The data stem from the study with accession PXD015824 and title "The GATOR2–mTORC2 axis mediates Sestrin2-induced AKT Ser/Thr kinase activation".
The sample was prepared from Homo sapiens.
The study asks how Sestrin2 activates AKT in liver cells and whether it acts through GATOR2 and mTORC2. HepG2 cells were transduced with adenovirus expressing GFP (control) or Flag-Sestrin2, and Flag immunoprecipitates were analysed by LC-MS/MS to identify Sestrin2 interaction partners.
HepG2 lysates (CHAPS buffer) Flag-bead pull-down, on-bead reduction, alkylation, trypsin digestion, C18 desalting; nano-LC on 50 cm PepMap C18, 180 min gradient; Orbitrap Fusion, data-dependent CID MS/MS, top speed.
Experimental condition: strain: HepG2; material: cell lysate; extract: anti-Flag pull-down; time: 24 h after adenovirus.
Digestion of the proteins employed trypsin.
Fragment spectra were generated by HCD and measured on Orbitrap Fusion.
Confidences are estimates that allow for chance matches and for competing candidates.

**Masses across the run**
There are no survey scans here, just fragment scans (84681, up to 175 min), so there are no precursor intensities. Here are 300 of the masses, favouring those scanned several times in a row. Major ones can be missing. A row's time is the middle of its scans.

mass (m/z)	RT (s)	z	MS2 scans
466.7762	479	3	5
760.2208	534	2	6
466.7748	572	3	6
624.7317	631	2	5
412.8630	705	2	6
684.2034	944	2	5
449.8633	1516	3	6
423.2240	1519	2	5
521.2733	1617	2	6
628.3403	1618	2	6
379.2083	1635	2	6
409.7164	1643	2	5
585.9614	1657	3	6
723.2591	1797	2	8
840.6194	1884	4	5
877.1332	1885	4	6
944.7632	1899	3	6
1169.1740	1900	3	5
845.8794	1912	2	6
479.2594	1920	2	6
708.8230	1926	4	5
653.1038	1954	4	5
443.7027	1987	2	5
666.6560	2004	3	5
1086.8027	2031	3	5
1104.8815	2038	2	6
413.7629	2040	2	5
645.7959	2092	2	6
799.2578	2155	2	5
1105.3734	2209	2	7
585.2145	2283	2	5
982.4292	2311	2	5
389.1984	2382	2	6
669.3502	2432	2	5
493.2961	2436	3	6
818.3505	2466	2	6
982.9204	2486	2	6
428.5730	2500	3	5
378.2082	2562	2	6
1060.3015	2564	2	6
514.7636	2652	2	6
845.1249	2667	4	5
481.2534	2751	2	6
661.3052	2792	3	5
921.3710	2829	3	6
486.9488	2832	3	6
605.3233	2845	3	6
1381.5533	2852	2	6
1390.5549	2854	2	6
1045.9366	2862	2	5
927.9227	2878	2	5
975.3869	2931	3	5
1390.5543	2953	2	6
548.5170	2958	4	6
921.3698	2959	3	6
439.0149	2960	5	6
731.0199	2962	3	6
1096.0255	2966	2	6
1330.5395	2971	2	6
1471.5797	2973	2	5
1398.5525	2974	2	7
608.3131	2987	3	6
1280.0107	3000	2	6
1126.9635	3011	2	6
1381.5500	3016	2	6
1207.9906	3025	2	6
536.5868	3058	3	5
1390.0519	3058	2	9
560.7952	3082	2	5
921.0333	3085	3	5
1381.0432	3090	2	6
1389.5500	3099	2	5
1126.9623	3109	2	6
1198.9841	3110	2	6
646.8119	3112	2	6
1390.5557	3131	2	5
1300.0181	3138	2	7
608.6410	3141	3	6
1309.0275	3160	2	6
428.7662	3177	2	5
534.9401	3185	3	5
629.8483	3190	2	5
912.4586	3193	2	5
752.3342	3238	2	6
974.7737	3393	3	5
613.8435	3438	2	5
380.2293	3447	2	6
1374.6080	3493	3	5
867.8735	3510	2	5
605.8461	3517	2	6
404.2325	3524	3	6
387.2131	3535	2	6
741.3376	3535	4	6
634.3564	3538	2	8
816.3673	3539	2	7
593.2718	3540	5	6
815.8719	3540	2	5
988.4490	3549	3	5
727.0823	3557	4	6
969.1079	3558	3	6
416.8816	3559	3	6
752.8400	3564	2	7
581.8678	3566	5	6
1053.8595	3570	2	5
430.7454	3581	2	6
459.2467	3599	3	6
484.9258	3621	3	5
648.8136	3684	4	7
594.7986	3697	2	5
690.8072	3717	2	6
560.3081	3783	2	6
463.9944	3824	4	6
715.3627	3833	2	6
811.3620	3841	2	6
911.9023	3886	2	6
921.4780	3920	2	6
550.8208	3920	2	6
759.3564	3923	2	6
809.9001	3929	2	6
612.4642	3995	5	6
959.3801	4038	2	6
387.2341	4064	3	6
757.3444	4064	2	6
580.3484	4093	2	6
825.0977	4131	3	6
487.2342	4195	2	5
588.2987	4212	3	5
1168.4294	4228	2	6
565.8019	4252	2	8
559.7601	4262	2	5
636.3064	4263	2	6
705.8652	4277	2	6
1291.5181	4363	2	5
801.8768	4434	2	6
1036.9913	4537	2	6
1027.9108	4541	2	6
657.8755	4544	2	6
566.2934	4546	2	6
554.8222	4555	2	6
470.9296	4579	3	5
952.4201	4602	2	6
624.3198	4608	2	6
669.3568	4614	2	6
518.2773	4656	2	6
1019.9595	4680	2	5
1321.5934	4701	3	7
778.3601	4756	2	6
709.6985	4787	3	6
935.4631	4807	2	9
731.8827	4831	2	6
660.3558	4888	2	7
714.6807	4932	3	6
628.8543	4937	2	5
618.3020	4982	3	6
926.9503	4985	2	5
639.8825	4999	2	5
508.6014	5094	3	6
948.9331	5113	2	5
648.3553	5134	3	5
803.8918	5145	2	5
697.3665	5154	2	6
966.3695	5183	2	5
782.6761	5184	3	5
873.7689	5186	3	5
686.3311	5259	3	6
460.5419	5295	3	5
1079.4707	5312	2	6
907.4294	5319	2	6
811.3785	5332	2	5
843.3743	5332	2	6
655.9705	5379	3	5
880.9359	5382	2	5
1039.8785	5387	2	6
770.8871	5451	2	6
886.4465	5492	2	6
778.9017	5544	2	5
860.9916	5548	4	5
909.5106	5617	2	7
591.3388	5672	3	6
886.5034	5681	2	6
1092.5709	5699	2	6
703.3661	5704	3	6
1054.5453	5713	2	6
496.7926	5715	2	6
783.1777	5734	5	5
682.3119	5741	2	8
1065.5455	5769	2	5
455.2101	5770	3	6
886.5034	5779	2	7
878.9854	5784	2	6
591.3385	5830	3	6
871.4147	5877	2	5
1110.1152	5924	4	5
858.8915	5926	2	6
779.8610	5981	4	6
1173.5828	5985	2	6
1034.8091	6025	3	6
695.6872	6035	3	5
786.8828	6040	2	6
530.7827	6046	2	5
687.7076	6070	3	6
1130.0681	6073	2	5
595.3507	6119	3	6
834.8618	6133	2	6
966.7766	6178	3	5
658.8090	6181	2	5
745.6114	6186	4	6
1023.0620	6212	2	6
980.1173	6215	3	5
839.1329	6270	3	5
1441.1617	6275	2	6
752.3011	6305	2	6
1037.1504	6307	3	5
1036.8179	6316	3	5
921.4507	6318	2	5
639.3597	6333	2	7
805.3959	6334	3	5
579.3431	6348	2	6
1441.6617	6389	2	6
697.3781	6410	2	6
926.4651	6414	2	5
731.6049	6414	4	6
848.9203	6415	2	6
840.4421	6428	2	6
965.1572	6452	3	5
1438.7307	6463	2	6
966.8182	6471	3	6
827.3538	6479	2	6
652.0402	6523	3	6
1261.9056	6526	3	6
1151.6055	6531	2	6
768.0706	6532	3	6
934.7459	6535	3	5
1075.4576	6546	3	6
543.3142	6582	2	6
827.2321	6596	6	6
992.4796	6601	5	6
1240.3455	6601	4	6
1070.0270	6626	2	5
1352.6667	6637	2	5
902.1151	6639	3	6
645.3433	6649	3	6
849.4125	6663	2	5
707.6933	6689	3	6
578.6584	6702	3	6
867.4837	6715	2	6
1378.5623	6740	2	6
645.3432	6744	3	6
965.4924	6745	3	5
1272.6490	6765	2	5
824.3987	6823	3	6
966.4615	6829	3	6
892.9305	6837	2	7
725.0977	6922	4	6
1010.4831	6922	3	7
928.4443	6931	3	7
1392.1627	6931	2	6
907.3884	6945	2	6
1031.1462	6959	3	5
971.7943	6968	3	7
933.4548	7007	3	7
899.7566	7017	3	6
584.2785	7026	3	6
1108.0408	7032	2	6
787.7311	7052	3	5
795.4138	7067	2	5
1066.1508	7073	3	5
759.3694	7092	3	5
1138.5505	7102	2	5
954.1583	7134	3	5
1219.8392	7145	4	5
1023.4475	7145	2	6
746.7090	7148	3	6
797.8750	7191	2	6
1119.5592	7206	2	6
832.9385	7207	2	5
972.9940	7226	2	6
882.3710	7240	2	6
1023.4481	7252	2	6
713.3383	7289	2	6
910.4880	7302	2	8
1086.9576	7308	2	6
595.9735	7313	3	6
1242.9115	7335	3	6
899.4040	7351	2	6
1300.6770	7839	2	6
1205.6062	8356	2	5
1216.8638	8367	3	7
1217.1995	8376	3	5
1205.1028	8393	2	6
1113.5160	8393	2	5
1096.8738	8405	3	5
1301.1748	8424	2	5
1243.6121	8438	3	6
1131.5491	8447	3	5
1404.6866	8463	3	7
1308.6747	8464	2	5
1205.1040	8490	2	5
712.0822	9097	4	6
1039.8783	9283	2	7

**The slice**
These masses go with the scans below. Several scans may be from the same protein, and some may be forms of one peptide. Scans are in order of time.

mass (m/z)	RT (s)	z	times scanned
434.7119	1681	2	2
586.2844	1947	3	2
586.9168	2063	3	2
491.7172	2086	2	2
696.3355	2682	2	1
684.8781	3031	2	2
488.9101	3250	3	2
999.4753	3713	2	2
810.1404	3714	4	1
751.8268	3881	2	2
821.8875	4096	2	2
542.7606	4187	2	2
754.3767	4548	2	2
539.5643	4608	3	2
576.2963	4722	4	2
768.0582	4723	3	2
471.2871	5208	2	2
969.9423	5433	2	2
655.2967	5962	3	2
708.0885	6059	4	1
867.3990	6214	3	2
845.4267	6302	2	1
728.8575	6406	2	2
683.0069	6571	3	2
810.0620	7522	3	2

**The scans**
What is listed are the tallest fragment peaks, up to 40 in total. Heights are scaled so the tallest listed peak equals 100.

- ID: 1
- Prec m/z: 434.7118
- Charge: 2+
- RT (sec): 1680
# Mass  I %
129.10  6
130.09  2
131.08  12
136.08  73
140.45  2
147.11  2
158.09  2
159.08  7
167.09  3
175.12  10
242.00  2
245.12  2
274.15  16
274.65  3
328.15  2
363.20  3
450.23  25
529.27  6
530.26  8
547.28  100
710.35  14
Best hit: SAYPSTSR
Confidence in the match: firm, 99%
Peak identities:
131.08	a2
136.08	immonium Y
158.09	y1-NH3
159.08	b2
175.12	y1
245.12	y2-NH3
274.15	y5++
363.20	y3
450.23	y4
529.27	y5-H2O
530.26	y5-NH3
547.28	y5
710.35	y6

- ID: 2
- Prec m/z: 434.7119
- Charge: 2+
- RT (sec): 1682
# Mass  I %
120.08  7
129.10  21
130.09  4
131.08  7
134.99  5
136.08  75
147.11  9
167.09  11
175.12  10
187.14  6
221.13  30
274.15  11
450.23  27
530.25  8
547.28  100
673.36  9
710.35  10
Same precursor as scan 1 and at about the same time. Recurring here: scan 1's y1, y4, y5, y5++ and y6.
Best hit: SAYPSTSR
Confidence in the match: firm, 98%
Peak identities:
131.08	a2
136.08	immonium Y
175.12	y1
274.15	y5++
450.23	y4
530.25	y5-NH3
547.28	y5
710.35	y6

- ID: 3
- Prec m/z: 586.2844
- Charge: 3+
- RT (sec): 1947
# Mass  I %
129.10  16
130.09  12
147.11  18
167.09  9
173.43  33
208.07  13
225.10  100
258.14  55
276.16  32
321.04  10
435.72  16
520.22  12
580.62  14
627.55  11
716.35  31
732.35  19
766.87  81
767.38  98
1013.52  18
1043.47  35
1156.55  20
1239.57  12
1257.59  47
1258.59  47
Best hit: SHTITRPLESDEDEK
Confidence in the match: good, 90%
Peak identities:
129.10	y1-H2O
130.09	y1-NH3
147.11	y1
225.10	b2
258.14	y2-H2O
276.16	y2
520.22	y4
716.35	y12++
732.35	b13-H2O++
766.87	y13++
767.38	y13++ isotope

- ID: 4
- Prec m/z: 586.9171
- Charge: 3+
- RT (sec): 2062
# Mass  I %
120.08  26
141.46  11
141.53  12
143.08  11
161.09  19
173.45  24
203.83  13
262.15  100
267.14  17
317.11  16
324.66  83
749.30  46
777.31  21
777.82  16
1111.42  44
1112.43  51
Best hit: TSFEMDREDDRDSR
Confidence in the match: tentative, 60%
Close rivals: something unlisted [tentative, 40%]
Peak identities:
120.08	immonium F
161.09	a2
262.15	y2
267.14	y4++
324.66	y5++
749.30	b12++
777.31	y12-NH3++
1111.42	b9
1112.43	b9 isotope

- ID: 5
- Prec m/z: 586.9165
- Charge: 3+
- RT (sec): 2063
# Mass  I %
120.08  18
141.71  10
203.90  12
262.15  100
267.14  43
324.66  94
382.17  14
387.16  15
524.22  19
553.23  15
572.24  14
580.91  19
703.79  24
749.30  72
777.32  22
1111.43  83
Best hit: TSFEMDREDDRDSR
Confidence in the match: good, 90%
Peak identities:
120.08	immonium F
262.15	y2
267.14	y4++
324.66	y5++
382.17	y6++
387.16	internal DDR
553.23	y13+++
580.91	precursor-H2O+++
703.79	y11-NH3++
749.30	b12++
777.32	y12-NH3++
1111.43	b9

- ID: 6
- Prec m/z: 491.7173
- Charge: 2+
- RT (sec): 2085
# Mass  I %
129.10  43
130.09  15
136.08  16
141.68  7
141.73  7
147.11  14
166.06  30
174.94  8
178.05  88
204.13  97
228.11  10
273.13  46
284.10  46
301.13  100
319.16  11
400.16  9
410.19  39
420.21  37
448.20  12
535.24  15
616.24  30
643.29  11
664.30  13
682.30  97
Best hit: YHFDTDGK
Confidence in the match: firm, 99%
Peak identities:
129.10	y1-H2O
130.09	y1-NH3
136.08	immonium Y
147.11	y1
204.13	y2
273.13	a2
301.13	b2
319.16	y3
400.16	internal HFD
410.19	y7++
420.21	y4
448.20	b3
535.24	y5
664.30	y6-H2O
682.30	y6

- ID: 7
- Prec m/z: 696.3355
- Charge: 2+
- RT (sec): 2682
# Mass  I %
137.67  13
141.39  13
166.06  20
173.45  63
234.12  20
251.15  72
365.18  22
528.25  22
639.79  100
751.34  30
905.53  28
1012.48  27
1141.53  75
Best hit: IHEQDQLYSMK
Confidence in the match: firm, 99%
Peak identities:
251.15	b2
365.18	y3
528.25	y4
639.79	y10++
751.34	b6
1012.48	y8
1141.53	y9

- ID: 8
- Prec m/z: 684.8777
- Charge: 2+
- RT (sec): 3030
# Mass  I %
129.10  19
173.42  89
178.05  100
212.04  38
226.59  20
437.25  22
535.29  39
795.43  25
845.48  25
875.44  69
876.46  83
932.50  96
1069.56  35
Best hit: SVIHSLASVEAQK
Confidence in the match: good, 90%
Peak identities:
129.10	y1-H2O
437.25	b4
535.29	y10++
795.43	b8
845.48	y8
932.50	y9
1069.56	y10

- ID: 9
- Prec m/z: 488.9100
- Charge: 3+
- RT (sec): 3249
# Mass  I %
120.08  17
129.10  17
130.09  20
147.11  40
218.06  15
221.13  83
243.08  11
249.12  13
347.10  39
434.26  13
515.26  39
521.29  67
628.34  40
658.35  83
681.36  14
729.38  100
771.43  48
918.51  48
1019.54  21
Best hit: VC(cam)GETFLHSSSLK
Confidence in the match: firm, 99%
Peak identities:
120.08	immonium F
129.10	y1-H2O
130.09	y1-NH3
147.11	y1
218.06	internal C(cam)G
221.13	internal TF-CO
249.12	internal TF
347.10	internal C(cam)GE
434.26	y4
521.29	y5
658.35	y6
771.43	y7
918.51	y8
1019.54	y9

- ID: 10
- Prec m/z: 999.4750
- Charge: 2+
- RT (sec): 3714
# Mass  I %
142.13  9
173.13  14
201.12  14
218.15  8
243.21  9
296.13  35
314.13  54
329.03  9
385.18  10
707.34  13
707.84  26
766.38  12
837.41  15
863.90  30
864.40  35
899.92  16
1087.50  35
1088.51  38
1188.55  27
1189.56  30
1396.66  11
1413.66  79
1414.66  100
Best hit: SLAPTDPQTSYAQEQYAK
Confidence in the match: good, 90%
Peak identities:
173.13	a2
201.12	b2
218.15	y2
296.13	internal PTD-H2O
314.13	internal PTD
707.34	y12++
766.38	y6
837.41	y7
863.90	y15++
864.40	y15++ isotope
1087.50	y9
1088.51	y9 isotope
1188.55	y10
1189.56	y10 isotope
1396.66	y12-NH3
1413.66	y12
1414.66	y12 isotope

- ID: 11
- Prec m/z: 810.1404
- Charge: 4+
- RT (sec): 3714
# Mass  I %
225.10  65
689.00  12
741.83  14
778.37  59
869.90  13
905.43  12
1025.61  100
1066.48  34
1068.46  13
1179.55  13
Best hit: SHTITRPLESDEDEKAFTISSNPYENQK isolated at M+1
Confidence in the match: tentative, 60%
Close rivals: something unlisted [tentative, 40%]
Peak identities:
225.10	b2
778.37	y6
905.43	b16++
1066.48	y9
1179.55	y10

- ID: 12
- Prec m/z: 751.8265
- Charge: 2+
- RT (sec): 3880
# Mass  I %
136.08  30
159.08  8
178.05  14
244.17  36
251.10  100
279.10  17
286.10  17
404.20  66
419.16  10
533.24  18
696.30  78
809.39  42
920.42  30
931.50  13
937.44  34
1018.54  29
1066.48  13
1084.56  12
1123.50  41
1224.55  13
Best hit: DYTGEQLYEC(cam)PK
Confidence in the match: firm, 99%
Peak identities:
136.08	immonium Y
159.08	internal TG
244.17	y2
251.10	a2
279.10	b2
404.20	y3
419.16	b4-H2O
533.24	y4
696.30	y5
809.39	y6
920.42	y7-NH3
937.44	y7
1066.48	y8
1123.50	y9
1224.55	y10

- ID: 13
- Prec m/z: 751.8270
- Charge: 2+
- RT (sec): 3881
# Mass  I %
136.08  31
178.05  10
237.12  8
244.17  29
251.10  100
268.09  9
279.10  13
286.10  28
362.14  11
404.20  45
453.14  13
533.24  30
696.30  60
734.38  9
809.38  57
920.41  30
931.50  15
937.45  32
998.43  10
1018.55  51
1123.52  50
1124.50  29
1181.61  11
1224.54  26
Same precursor as scan 12 and at about the same time. The peaks in common include scan 12's y2, y3, y4, y5, y6, y7, y9 and y10.
Best hit: DYTGEQLYEC(cam)PK
Confidence in the match: firm, 99%
Peak identities:
136.08	immonium Y
244.17	y2
251.10	a2
279.10	b2
362.14	b3-H2O
404.20	y3
453.14	internal YEC(cam)
533.24	y4
696.30	y5
809.38	y6
920.41	y7-NH3
937.45	y7
1123.52	y9
1224.54	y10

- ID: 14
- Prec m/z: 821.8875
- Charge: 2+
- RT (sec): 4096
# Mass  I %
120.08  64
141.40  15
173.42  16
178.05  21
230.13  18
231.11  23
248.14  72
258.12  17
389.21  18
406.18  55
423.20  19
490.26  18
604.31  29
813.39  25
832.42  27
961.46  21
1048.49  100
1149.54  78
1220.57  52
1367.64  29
Best hit: QFFATSEDLNTNQK
Confidence in the match: firm, 99%
Peak identities:
120.08	immonium F
248.14	a2
258.12	b2-H2O
389.21	y3
406.18	b3-NH3
423.20	b3
490.26	y4
604.31	y5
832.42	y7
961.46	y8
1048.49	y9
1149.54	y10
1220.57	y11
1367.64	y12

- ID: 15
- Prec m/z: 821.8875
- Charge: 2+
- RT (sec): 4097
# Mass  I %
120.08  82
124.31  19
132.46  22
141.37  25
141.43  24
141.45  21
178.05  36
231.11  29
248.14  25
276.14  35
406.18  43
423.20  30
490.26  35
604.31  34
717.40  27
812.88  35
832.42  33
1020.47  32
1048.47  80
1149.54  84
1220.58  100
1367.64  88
Same precursor as scan 14 and at about the same time. Recurring here: that scan's b3, y4, y5, y7, y9, y10, y11 and y12.
Best hit: QFFATSEDLNTNQK
Confidence in the match: firm, 99%
Peak identities:
120.08	immonium F
248.14	a2
276.14	b2
406.18	b3-NH3
423.20	b3
490.26	y4
604.31	y5
717.40	y6
812.88	precursor-H2O++
832.42	y7
1048.47	y9
1149.54	y10
1220.58	y11
1367.64	y12

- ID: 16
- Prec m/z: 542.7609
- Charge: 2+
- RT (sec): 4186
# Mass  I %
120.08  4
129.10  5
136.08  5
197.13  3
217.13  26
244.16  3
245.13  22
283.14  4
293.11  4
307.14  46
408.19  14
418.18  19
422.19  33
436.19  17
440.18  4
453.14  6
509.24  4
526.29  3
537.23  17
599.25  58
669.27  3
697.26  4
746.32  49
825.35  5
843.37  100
Best hit: GAIPFYEC(cam)K
Confidence in the match: firm, 99%
Peak identities:
120.08	immonium F
129.10	y1-H2O
136.08	immonium Y
217.13	internal PF-CO
245.13	internal PF
293.11	internal YE
307.14	y2
408.19	internal PFY
418.18	y3-H2O
422.19	y6++
436.19	y3
440.18	internal FYE
453.14	internal YEC(cam)
537.23	internal PFYE
599.25	y4
697.26	internal PFYEC(cam)
746.32	y5
825.35	y6-H2O
843.37	y6

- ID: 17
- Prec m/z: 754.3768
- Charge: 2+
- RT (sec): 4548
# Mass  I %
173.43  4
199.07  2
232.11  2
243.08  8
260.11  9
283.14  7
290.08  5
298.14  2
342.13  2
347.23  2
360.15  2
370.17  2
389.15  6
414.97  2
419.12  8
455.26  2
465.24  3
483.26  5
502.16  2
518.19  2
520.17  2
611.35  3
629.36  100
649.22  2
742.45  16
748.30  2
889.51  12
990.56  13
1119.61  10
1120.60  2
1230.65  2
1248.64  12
Best hit: VC(cam)EETFIPGQSLK
Confidence in the match: firm, 99%
Peak identities:
232.11	a2
260.11	b2
283.14	internal PGQ
290.08	internal C(cam)E
347.23	y3
370.17	internal PGQS
389.15	b3
419.12	internal C(cam)EE
483.26	internal PGQSL
518.19	b4
520.17	internal C(cam)EET
611.35	y6-H2O
629.36	y6
742.45	y7
748.30	b6-H2O
889.51	y8
990.56	y9
1119.61	y10
1230.65	y11-H2O
1248.64	y11

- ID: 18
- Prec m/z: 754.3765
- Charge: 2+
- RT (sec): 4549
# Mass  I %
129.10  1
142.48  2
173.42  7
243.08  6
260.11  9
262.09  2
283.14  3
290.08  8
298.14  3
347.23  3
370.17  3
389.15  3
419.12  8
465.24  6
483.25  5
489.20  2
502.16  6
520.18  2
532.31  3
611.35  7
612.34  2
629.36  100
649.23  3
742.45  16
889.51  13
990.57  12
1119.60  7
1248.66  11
The same precursor as scan 17 and at about the same time. Recurring here: that scan's b3, y3, y6, y7, y8, y9, y10 and y11.
Best hit: VC(cam)EETFIPGQSLK
Confidence in the match: firm, 99%
Peak identities:
129.10	y1-H2O
260.11	b2
262.09	internal C(cam)E-CO
283.14	internal PGQ
290.08	internal C(cam)E
347.23	y3
370.17	internal PGQS
389.15	b3
419.12	internal C(cam)EE
483.25	internal PGQSL
532.31	y5
611.35	y6-H2O
612.34	y6-NH3
629.36	y6
742.45	y7
889.51	y8
990.57	y9
1119.60	y10
1248.66	y11

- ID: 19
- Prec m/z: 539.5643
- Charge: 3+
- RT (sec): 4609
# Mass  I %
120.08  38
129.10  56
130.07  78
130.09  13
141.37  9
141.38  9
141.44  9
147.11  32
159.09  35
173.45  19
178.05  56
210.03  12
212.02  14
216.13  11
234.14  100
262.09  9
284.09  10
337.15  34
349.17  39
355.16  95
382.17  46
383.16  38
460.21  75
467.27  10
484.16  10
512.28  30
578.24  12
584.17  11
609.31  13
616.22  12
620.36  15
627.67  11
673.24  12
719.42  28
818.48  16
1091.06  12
Best hit: no peptide assigned

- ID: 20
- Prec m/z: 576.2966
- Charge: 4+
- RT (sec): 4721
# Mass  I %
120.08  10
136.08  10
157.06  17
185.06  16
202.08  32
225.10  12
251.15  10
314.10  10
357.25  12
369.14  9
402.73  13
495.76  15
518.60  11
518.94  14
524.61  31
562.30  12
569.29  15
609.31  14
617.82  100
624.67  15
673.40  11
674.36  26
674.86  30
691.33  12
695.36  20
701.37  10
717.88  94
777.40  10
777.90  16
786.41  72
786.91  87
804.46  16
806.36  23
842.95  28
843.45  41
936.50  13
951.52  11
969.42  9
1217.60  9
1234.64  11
Best hit: SNETSVIHSLPFGEQTFRPR
Confidence in the match: good, 90%
Peak identities:
120.08	immonium F
185.06	b2-NH3
202.08	b2
225.10	internal HS
251.15	internal IH
314.10	b3-NH3
402.73	y6++
495.76	y8++
524.61	y13+++
562.30	y14+++
569.29	y9++
609.31	y10-NH3++
617.82	y10++
674.36	y11++
674.86	y11++ isotope
717.88	y12++
777.40	y13-H2O++
777.90	y13-NH3++
786.41	y13++
786.91	y13++ isotope
842.95	y14++
843.45	y14++ isotope
1217.60	y10-NH3
1234.64	y10

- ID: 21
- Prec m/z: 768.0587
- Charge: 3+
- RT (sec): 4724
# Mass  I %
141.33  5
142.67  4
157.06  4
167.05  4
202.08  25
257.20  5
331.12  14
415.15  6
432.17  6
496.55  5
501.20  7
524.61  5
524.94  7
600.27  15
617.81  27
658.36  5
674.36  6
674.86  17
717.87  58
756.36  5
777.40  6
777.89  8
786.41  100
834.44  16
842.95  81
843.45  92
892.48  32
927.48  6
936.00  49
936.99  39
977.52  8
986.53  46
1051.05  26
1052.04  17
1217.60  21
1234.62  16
Same neutral mass as scan 20, in a different charge state and at about the same time. Shared peaks include that scan's b2, y10, y10++, y11++, y12++, y13++ and y14++.
Best hit: SNETSVIHSLPFGEQTFRPR
Confidence in the match: good, 90%
Peak identities:
202.08	b2
331.12	b3
415.15	b4-NH3
432.17	b4
501.20	b5-H2O
600.27	b6-H2O
617.81	y10++
674.36	y11++
717.87	y12++
777.40	y13-H2O++
777.89	y13-NH3++
786.41	y13++
834.44	y14-NH3++
842.95	y14++
843.45	y14++ isotope
892.48	y15++
927.48	y16-NH3++
936.00	y16++
977.52	y17-H2O++
986.53	y17++
1051.05	y18++
1217.60	y10-NH3
1234.62	y10

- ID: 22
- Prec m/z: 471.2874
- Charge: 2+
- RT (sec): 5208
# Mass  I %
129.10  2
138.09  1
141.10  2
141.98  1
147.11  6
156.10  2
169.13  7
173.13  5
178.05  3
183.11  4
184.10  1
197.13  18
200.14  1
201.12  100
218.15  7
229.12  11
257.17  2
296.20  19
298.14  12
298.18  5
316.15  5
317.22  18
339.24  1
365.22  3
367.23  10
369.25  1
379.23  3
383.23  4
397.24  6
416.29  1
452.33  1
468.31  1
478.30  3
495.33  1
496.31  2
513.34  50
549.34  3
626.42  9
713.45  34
Best hit: DLSLPVVAK
Confidence in the match: firm, 99%
Peak identities:
129.10	y1-H2O
147.11	y1
169.13	internal PV-CO
197.13	internal PV
200.14	y2-H2O
201.12	a2
218.15	y2
229.12	b2
257.17	y5++
296.20	internal PVV
298.14	b3-H2O
298.18	internal SLP
316.15	b3
317.22	y3
367.23	internal PVVA
397.24	internal SLPV
416.29	y4
496.31	y5-NH3
513.34	y5
626.42	y6
713.45	y7

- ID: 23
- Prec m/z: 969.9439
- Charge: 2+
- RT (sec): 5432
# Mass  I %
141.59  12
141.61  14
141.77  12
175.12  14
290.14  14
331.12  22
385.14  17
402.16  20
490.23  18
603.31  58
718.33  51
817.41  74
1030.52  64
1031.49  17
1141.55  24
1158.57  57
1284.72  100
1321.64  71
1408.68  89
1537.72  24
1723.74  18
Best hit: SQDAESYQNVVDLAEDR
Confidence in the match: good, 90%
Peak identities:
175.12	y1
290.14	y2
331.12	b3
385.14	b4-NH3
402.16	b4
490.23	y4
603.31	y5
718.33	y6
817.41	y7
1030.52	y9
1141.55	y10-NH3
1158.57	y10
1321.64	y11
1408.68	y12
1537.72	y13

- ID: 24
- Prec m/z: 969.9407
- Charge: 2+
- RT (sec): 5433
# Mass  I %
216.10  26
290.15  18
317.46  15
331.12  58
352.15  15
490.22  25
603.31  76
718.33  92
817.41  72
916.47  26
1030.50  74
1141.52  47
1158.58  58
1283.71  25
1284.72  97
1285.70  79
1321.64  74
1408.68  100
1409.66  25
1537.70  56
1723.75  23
The same precursor as scan 23 and at about the same time. The peaks in common include scan 23's y4, y5, y6, y7, y10, y11, y12 and y13.
Best hit: SQDAESYQNVVDLAEDR
Confidence in the match: firm, 99%
Peak identities:
216.10	b2
290.15	y2
331.12	b3
490.22	y4
603.31	y5
718.33	y6
817.41	y7
916.47	y8
1158.58	y10
1321.64	y11
1408.68	y12
1537.70	y13
1723.75	y15

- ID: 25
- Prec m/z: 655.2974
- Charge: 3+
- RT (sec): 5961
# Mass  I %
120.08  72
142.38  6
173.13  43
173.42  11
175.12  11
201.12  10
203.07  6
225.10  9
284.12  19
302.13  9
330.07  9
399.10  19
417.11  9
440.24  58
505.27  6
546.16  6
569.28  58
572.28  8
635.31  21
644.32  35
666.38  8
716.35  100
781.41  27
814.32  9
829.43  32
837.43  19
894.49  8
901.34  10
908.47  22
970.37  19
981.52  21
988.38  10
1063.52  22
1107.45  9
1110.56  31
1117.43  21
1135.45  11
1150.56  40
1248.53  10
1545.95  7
Best hit: C(pyrocam)GESFIHSSFLFEHQR
Confidence in the match: fair, 70%
Close rivals: something unlisted [speculative, 30%]
Peak identities:
120.08	immonium F
175.12	y1
225.10	internal HS
330.07	b3
399.10	b4-H2O
417.11	b4
440.24	y3
546.16	b5-H2O
569.28	y4
635.31	y10-H2O++
644.32	y10++
716.35	y5
814.32	b7
829.43	y6
901.34	b8
970.37	b9-H2O
988.38	b9
1063.52	y8
1107.45	a10
1117.43	b10-H2O
1135.45	b10
1150.56	y9
1248.53	b11

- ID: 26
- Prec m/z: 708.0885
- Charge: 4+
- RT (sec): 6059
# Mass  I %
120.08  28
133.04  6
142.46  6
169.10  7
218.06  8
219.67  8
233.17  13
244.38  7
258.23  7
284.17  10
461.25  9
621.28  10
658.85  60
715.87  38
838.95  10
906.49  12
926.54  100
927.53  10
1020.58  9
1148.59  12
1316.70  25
Best hit: LFEC(cam)AVC(cam)GESFVNPAELADHVTVHK
Confidence in the match: good, 90%
Peak identities:
120.08	immonium F
133.04	immonium C(cam)
169.10	internal PA
218.06	internal C(cam)G
233.17	a2
284.17	y2
621.28	b5
658.85	y12++
715.87	y13++
838.95	y15++
906.49	y8
1148.59	y10
1316.70	y12

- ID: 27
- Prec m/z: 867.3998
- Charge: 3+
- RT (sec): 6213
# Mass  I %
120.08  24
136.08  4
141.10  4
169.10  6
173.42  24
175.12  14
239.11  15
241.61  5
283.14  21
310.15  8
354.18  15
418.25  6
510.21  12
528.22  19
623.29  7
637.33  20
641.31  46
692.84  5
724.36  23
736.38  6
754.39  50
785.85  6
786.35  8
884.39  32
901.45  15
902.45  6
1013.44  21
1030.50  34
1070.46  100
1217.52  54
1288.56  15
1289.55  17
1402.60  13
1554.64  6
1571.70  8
Best hit: THASMIIFEPANAFGEC(cam)SGYIER
Confidence in the match: firm, 99%
Peak identities:
120.08	immonium F
136.08	immonium Y
141.10	internal PA-CO
169.10	internal PA
175.12	y1
239.11	b2
283.14	internal PAN
310.15	b3
354.18	internal PANA
510.21	b5-H2O
528.22	b5
623.29	b6-H2O
637.33	y5
641.31	b6
724.36	y6
736.38	b7-H2O
754.39	b7
785.85	y14++
786.35	y14++ isotope
884.39	y7
901.45	b8
1013.44	y8
1030.50	b9
1070.46	y9
1217.52	y10
1288.56	y11
1402.60	y12

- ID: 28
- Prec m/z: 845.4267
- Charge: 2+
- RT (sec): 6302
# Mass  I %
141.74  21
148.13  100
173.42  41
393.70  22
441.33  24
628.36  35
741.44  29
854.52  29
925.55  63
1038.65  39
Best hit: GC(cam)DDGFIALLPMKPR
Confidence in the match: good, 90%
Peak identities:
628.36	y5
741.44	y6
854.52	y7
925.55	y8
1038.65	y9

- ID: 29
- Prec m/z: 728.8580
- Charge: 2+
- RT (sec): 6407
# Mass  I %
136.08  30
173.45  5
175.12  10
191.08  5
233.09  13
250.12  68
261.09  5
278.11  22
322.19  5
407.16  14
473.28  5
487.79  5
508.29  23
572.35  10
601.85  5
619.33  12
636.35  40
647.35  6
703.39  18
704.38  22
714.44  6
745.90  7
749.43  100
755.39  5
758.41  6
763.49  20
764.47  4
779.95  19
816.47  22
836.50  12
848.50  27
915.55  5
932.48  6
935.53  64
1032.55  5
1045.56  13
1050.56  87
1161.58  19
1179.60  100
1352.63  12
Best hit: NYEDSVIQSVFR
Confidence in the match: firm, 99%
Peak identities:
136.08	immonium Y
175.12	y1
250.12	a2
261.09	b2-NH3
278.11	b2
322.19	y2
407.16	b3
508.29	y4
636.35	y5
749.43	y6
848.50	y7
935.53	y8
1032.55	y9-H2O
1050.56	y9
1161.58	y10-H2O
1179.60	y10

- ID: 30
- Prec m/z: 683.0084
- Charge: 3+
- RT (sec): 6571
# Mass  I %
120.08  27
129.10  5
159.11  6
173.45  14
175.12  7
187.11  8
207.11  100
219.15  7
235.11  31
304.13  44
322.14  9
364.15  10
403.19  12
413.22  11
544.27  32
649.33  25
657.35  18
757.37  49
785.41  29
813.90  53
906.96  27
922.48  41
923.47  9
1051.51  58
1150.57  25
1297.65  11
Best hit: SFSVISEFVEHQIMHTR
Confidence in the match: firm, 99%
Peak identities:
120.08	immonium F
159.11	internal SV-CO
175.12	y1
187.11	internal SV
207.11	y3++
235.11	b2
304.13	b3-H2O
322.14	b3
364.15	internal SEF
403.19	b4-H2O
413.22	y3
544.27	y4
649.33	y10++
657.35	y5
757.37	y12++
785.41	y6
813.90	y13++
906.96	y15++
922.48	y7
1051.51	y8
1150.57	y9
1297.65	y10

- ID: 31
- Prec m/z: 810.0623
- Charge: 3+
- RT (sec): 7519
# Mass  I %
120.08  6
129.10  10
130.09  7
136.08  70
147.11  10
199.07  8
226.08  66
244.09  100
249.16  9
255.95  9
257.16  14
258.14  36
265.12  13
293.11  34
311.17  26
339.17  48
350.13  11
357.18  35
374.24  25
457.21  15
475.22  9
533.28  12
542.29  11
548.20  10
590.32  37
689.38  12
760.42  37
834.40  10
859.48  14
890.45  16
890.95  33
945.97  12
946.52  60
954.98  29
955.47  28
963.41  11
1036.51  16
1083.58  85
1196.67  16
Best hit: ENLYEYGESFIHSVAVSEVQK
Confidence in the match: firm, 99%
Peak identities:
120.08	immonium F
129.10	y1-H2O
130.09	y1-NH3
136.08	immonium Y
147.11	y1
226.08	b2-H2O
244.09	b2
257.16	y2-H2O
258.14	y2-NH3
265.12	internal YE-CO
293.11	internal YE
339.17	b3-H2O
350.13	internal EYG
357.18	b3
374.24	y3
533.28	y10-H2O++
542.29	y10++
590.32	y5
689.38	y6
760.42	y7
859.48	y8
890.45	y16++
945.97	y17-H2O++
946.52	y9
954.98	y17++
1036.51	y18++
1083.58	y10
1196.67	y11

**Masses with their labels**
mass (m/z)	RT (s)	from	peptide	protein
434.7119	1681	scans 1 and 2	SAYPSTSR	PEG3
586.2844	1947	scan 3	SHTITRPLESDEDEK	PEG3
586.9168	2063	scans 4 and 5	TSFEMDREDDRDSR	PEG3 (or a close relative)
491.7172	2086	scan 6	YHFDTDGK	PEG3
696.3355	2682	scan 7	IHEQDQLYSMK	PEG3
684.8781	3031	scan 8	SVIHSLASVEAQK	PEG3
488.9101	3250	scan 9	VC(cam)GETFLHSSSLK	PEG3
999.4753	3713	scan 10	SLAPTDPQTSYAQEQYAK	PEG3
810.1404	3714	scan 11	SHTITRPLESDEDEKAFTISSNPYENQK isolated at M+1 (uncertain)	PEG3, if the peptide is right
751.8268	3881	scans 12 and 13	DYTGEQLYEC(cam)PK	PEG3
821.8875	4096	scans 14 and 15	QFFATSEDLNTNQK	PEG3
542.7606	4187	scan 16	GAIPFYEC(cam)K	PEG3
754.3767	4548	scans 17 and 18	VC(cam)EETFIPGQSLK	PEG3
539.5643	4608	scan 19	no label	-
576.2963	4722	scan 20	SNETSVIHSLPFGEQTFRPR	PEG3
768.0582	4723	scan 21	SNETSVIHSLPFGEQTFRPR	PEG3
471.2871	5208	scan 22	DLSLPVVAK	PEG3 (or a close relative)
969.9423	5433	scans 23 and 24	SQDAESYQNVVDLAEDR	PEG3 (or a close relative)
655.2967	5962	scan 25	C(pyrocam)GESFIHSSFLFEHQR (uncertain)	PEG3, if the peptide is right
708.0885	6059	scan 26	LFEC(cam)AVC(cam)GESFVNPAELADHVTVHK	PEG3
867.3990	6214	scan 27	THASMIIFEPANAFGEC(cam)SGYIER	PEG3
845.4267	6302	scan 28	GC(cam)DDGFIALLPMKPR	PEG3
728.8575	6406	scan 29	NYEDSVIQSVFR	PEG3
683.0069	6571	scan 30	SFSVISEFVEHQIMHTR	PEG3
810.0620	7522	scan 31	ENLYEYGESFIHSVAVSEVQK	PEG3

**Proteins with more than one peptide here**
- Scans 1, 2, 3, 5, 6, 7, 8, 9, 10, 12, 13, 14, 15, 16, 17, 18, 20, 21, 22, 23, 24, 26, 27, 28, 29, 30 and 31: 21 peptides of Paternally-expressed gene 3 protein (PEG3, Q9GZU2). These scans cover residues 194-216, 222-238, 280-287, 394-401, 460-497, 631-643, 661-673, 734-748, 777-789, 890-901, 946-965, 1009-1026, 1038-1051, 1156-1167, 1184-1209, 1281-1305, 1327-1335 and 1526-1548 of its 1588 residues. 3 of the peptides could also come from a close relative. Scans 4, 11 and 25 may belong here too.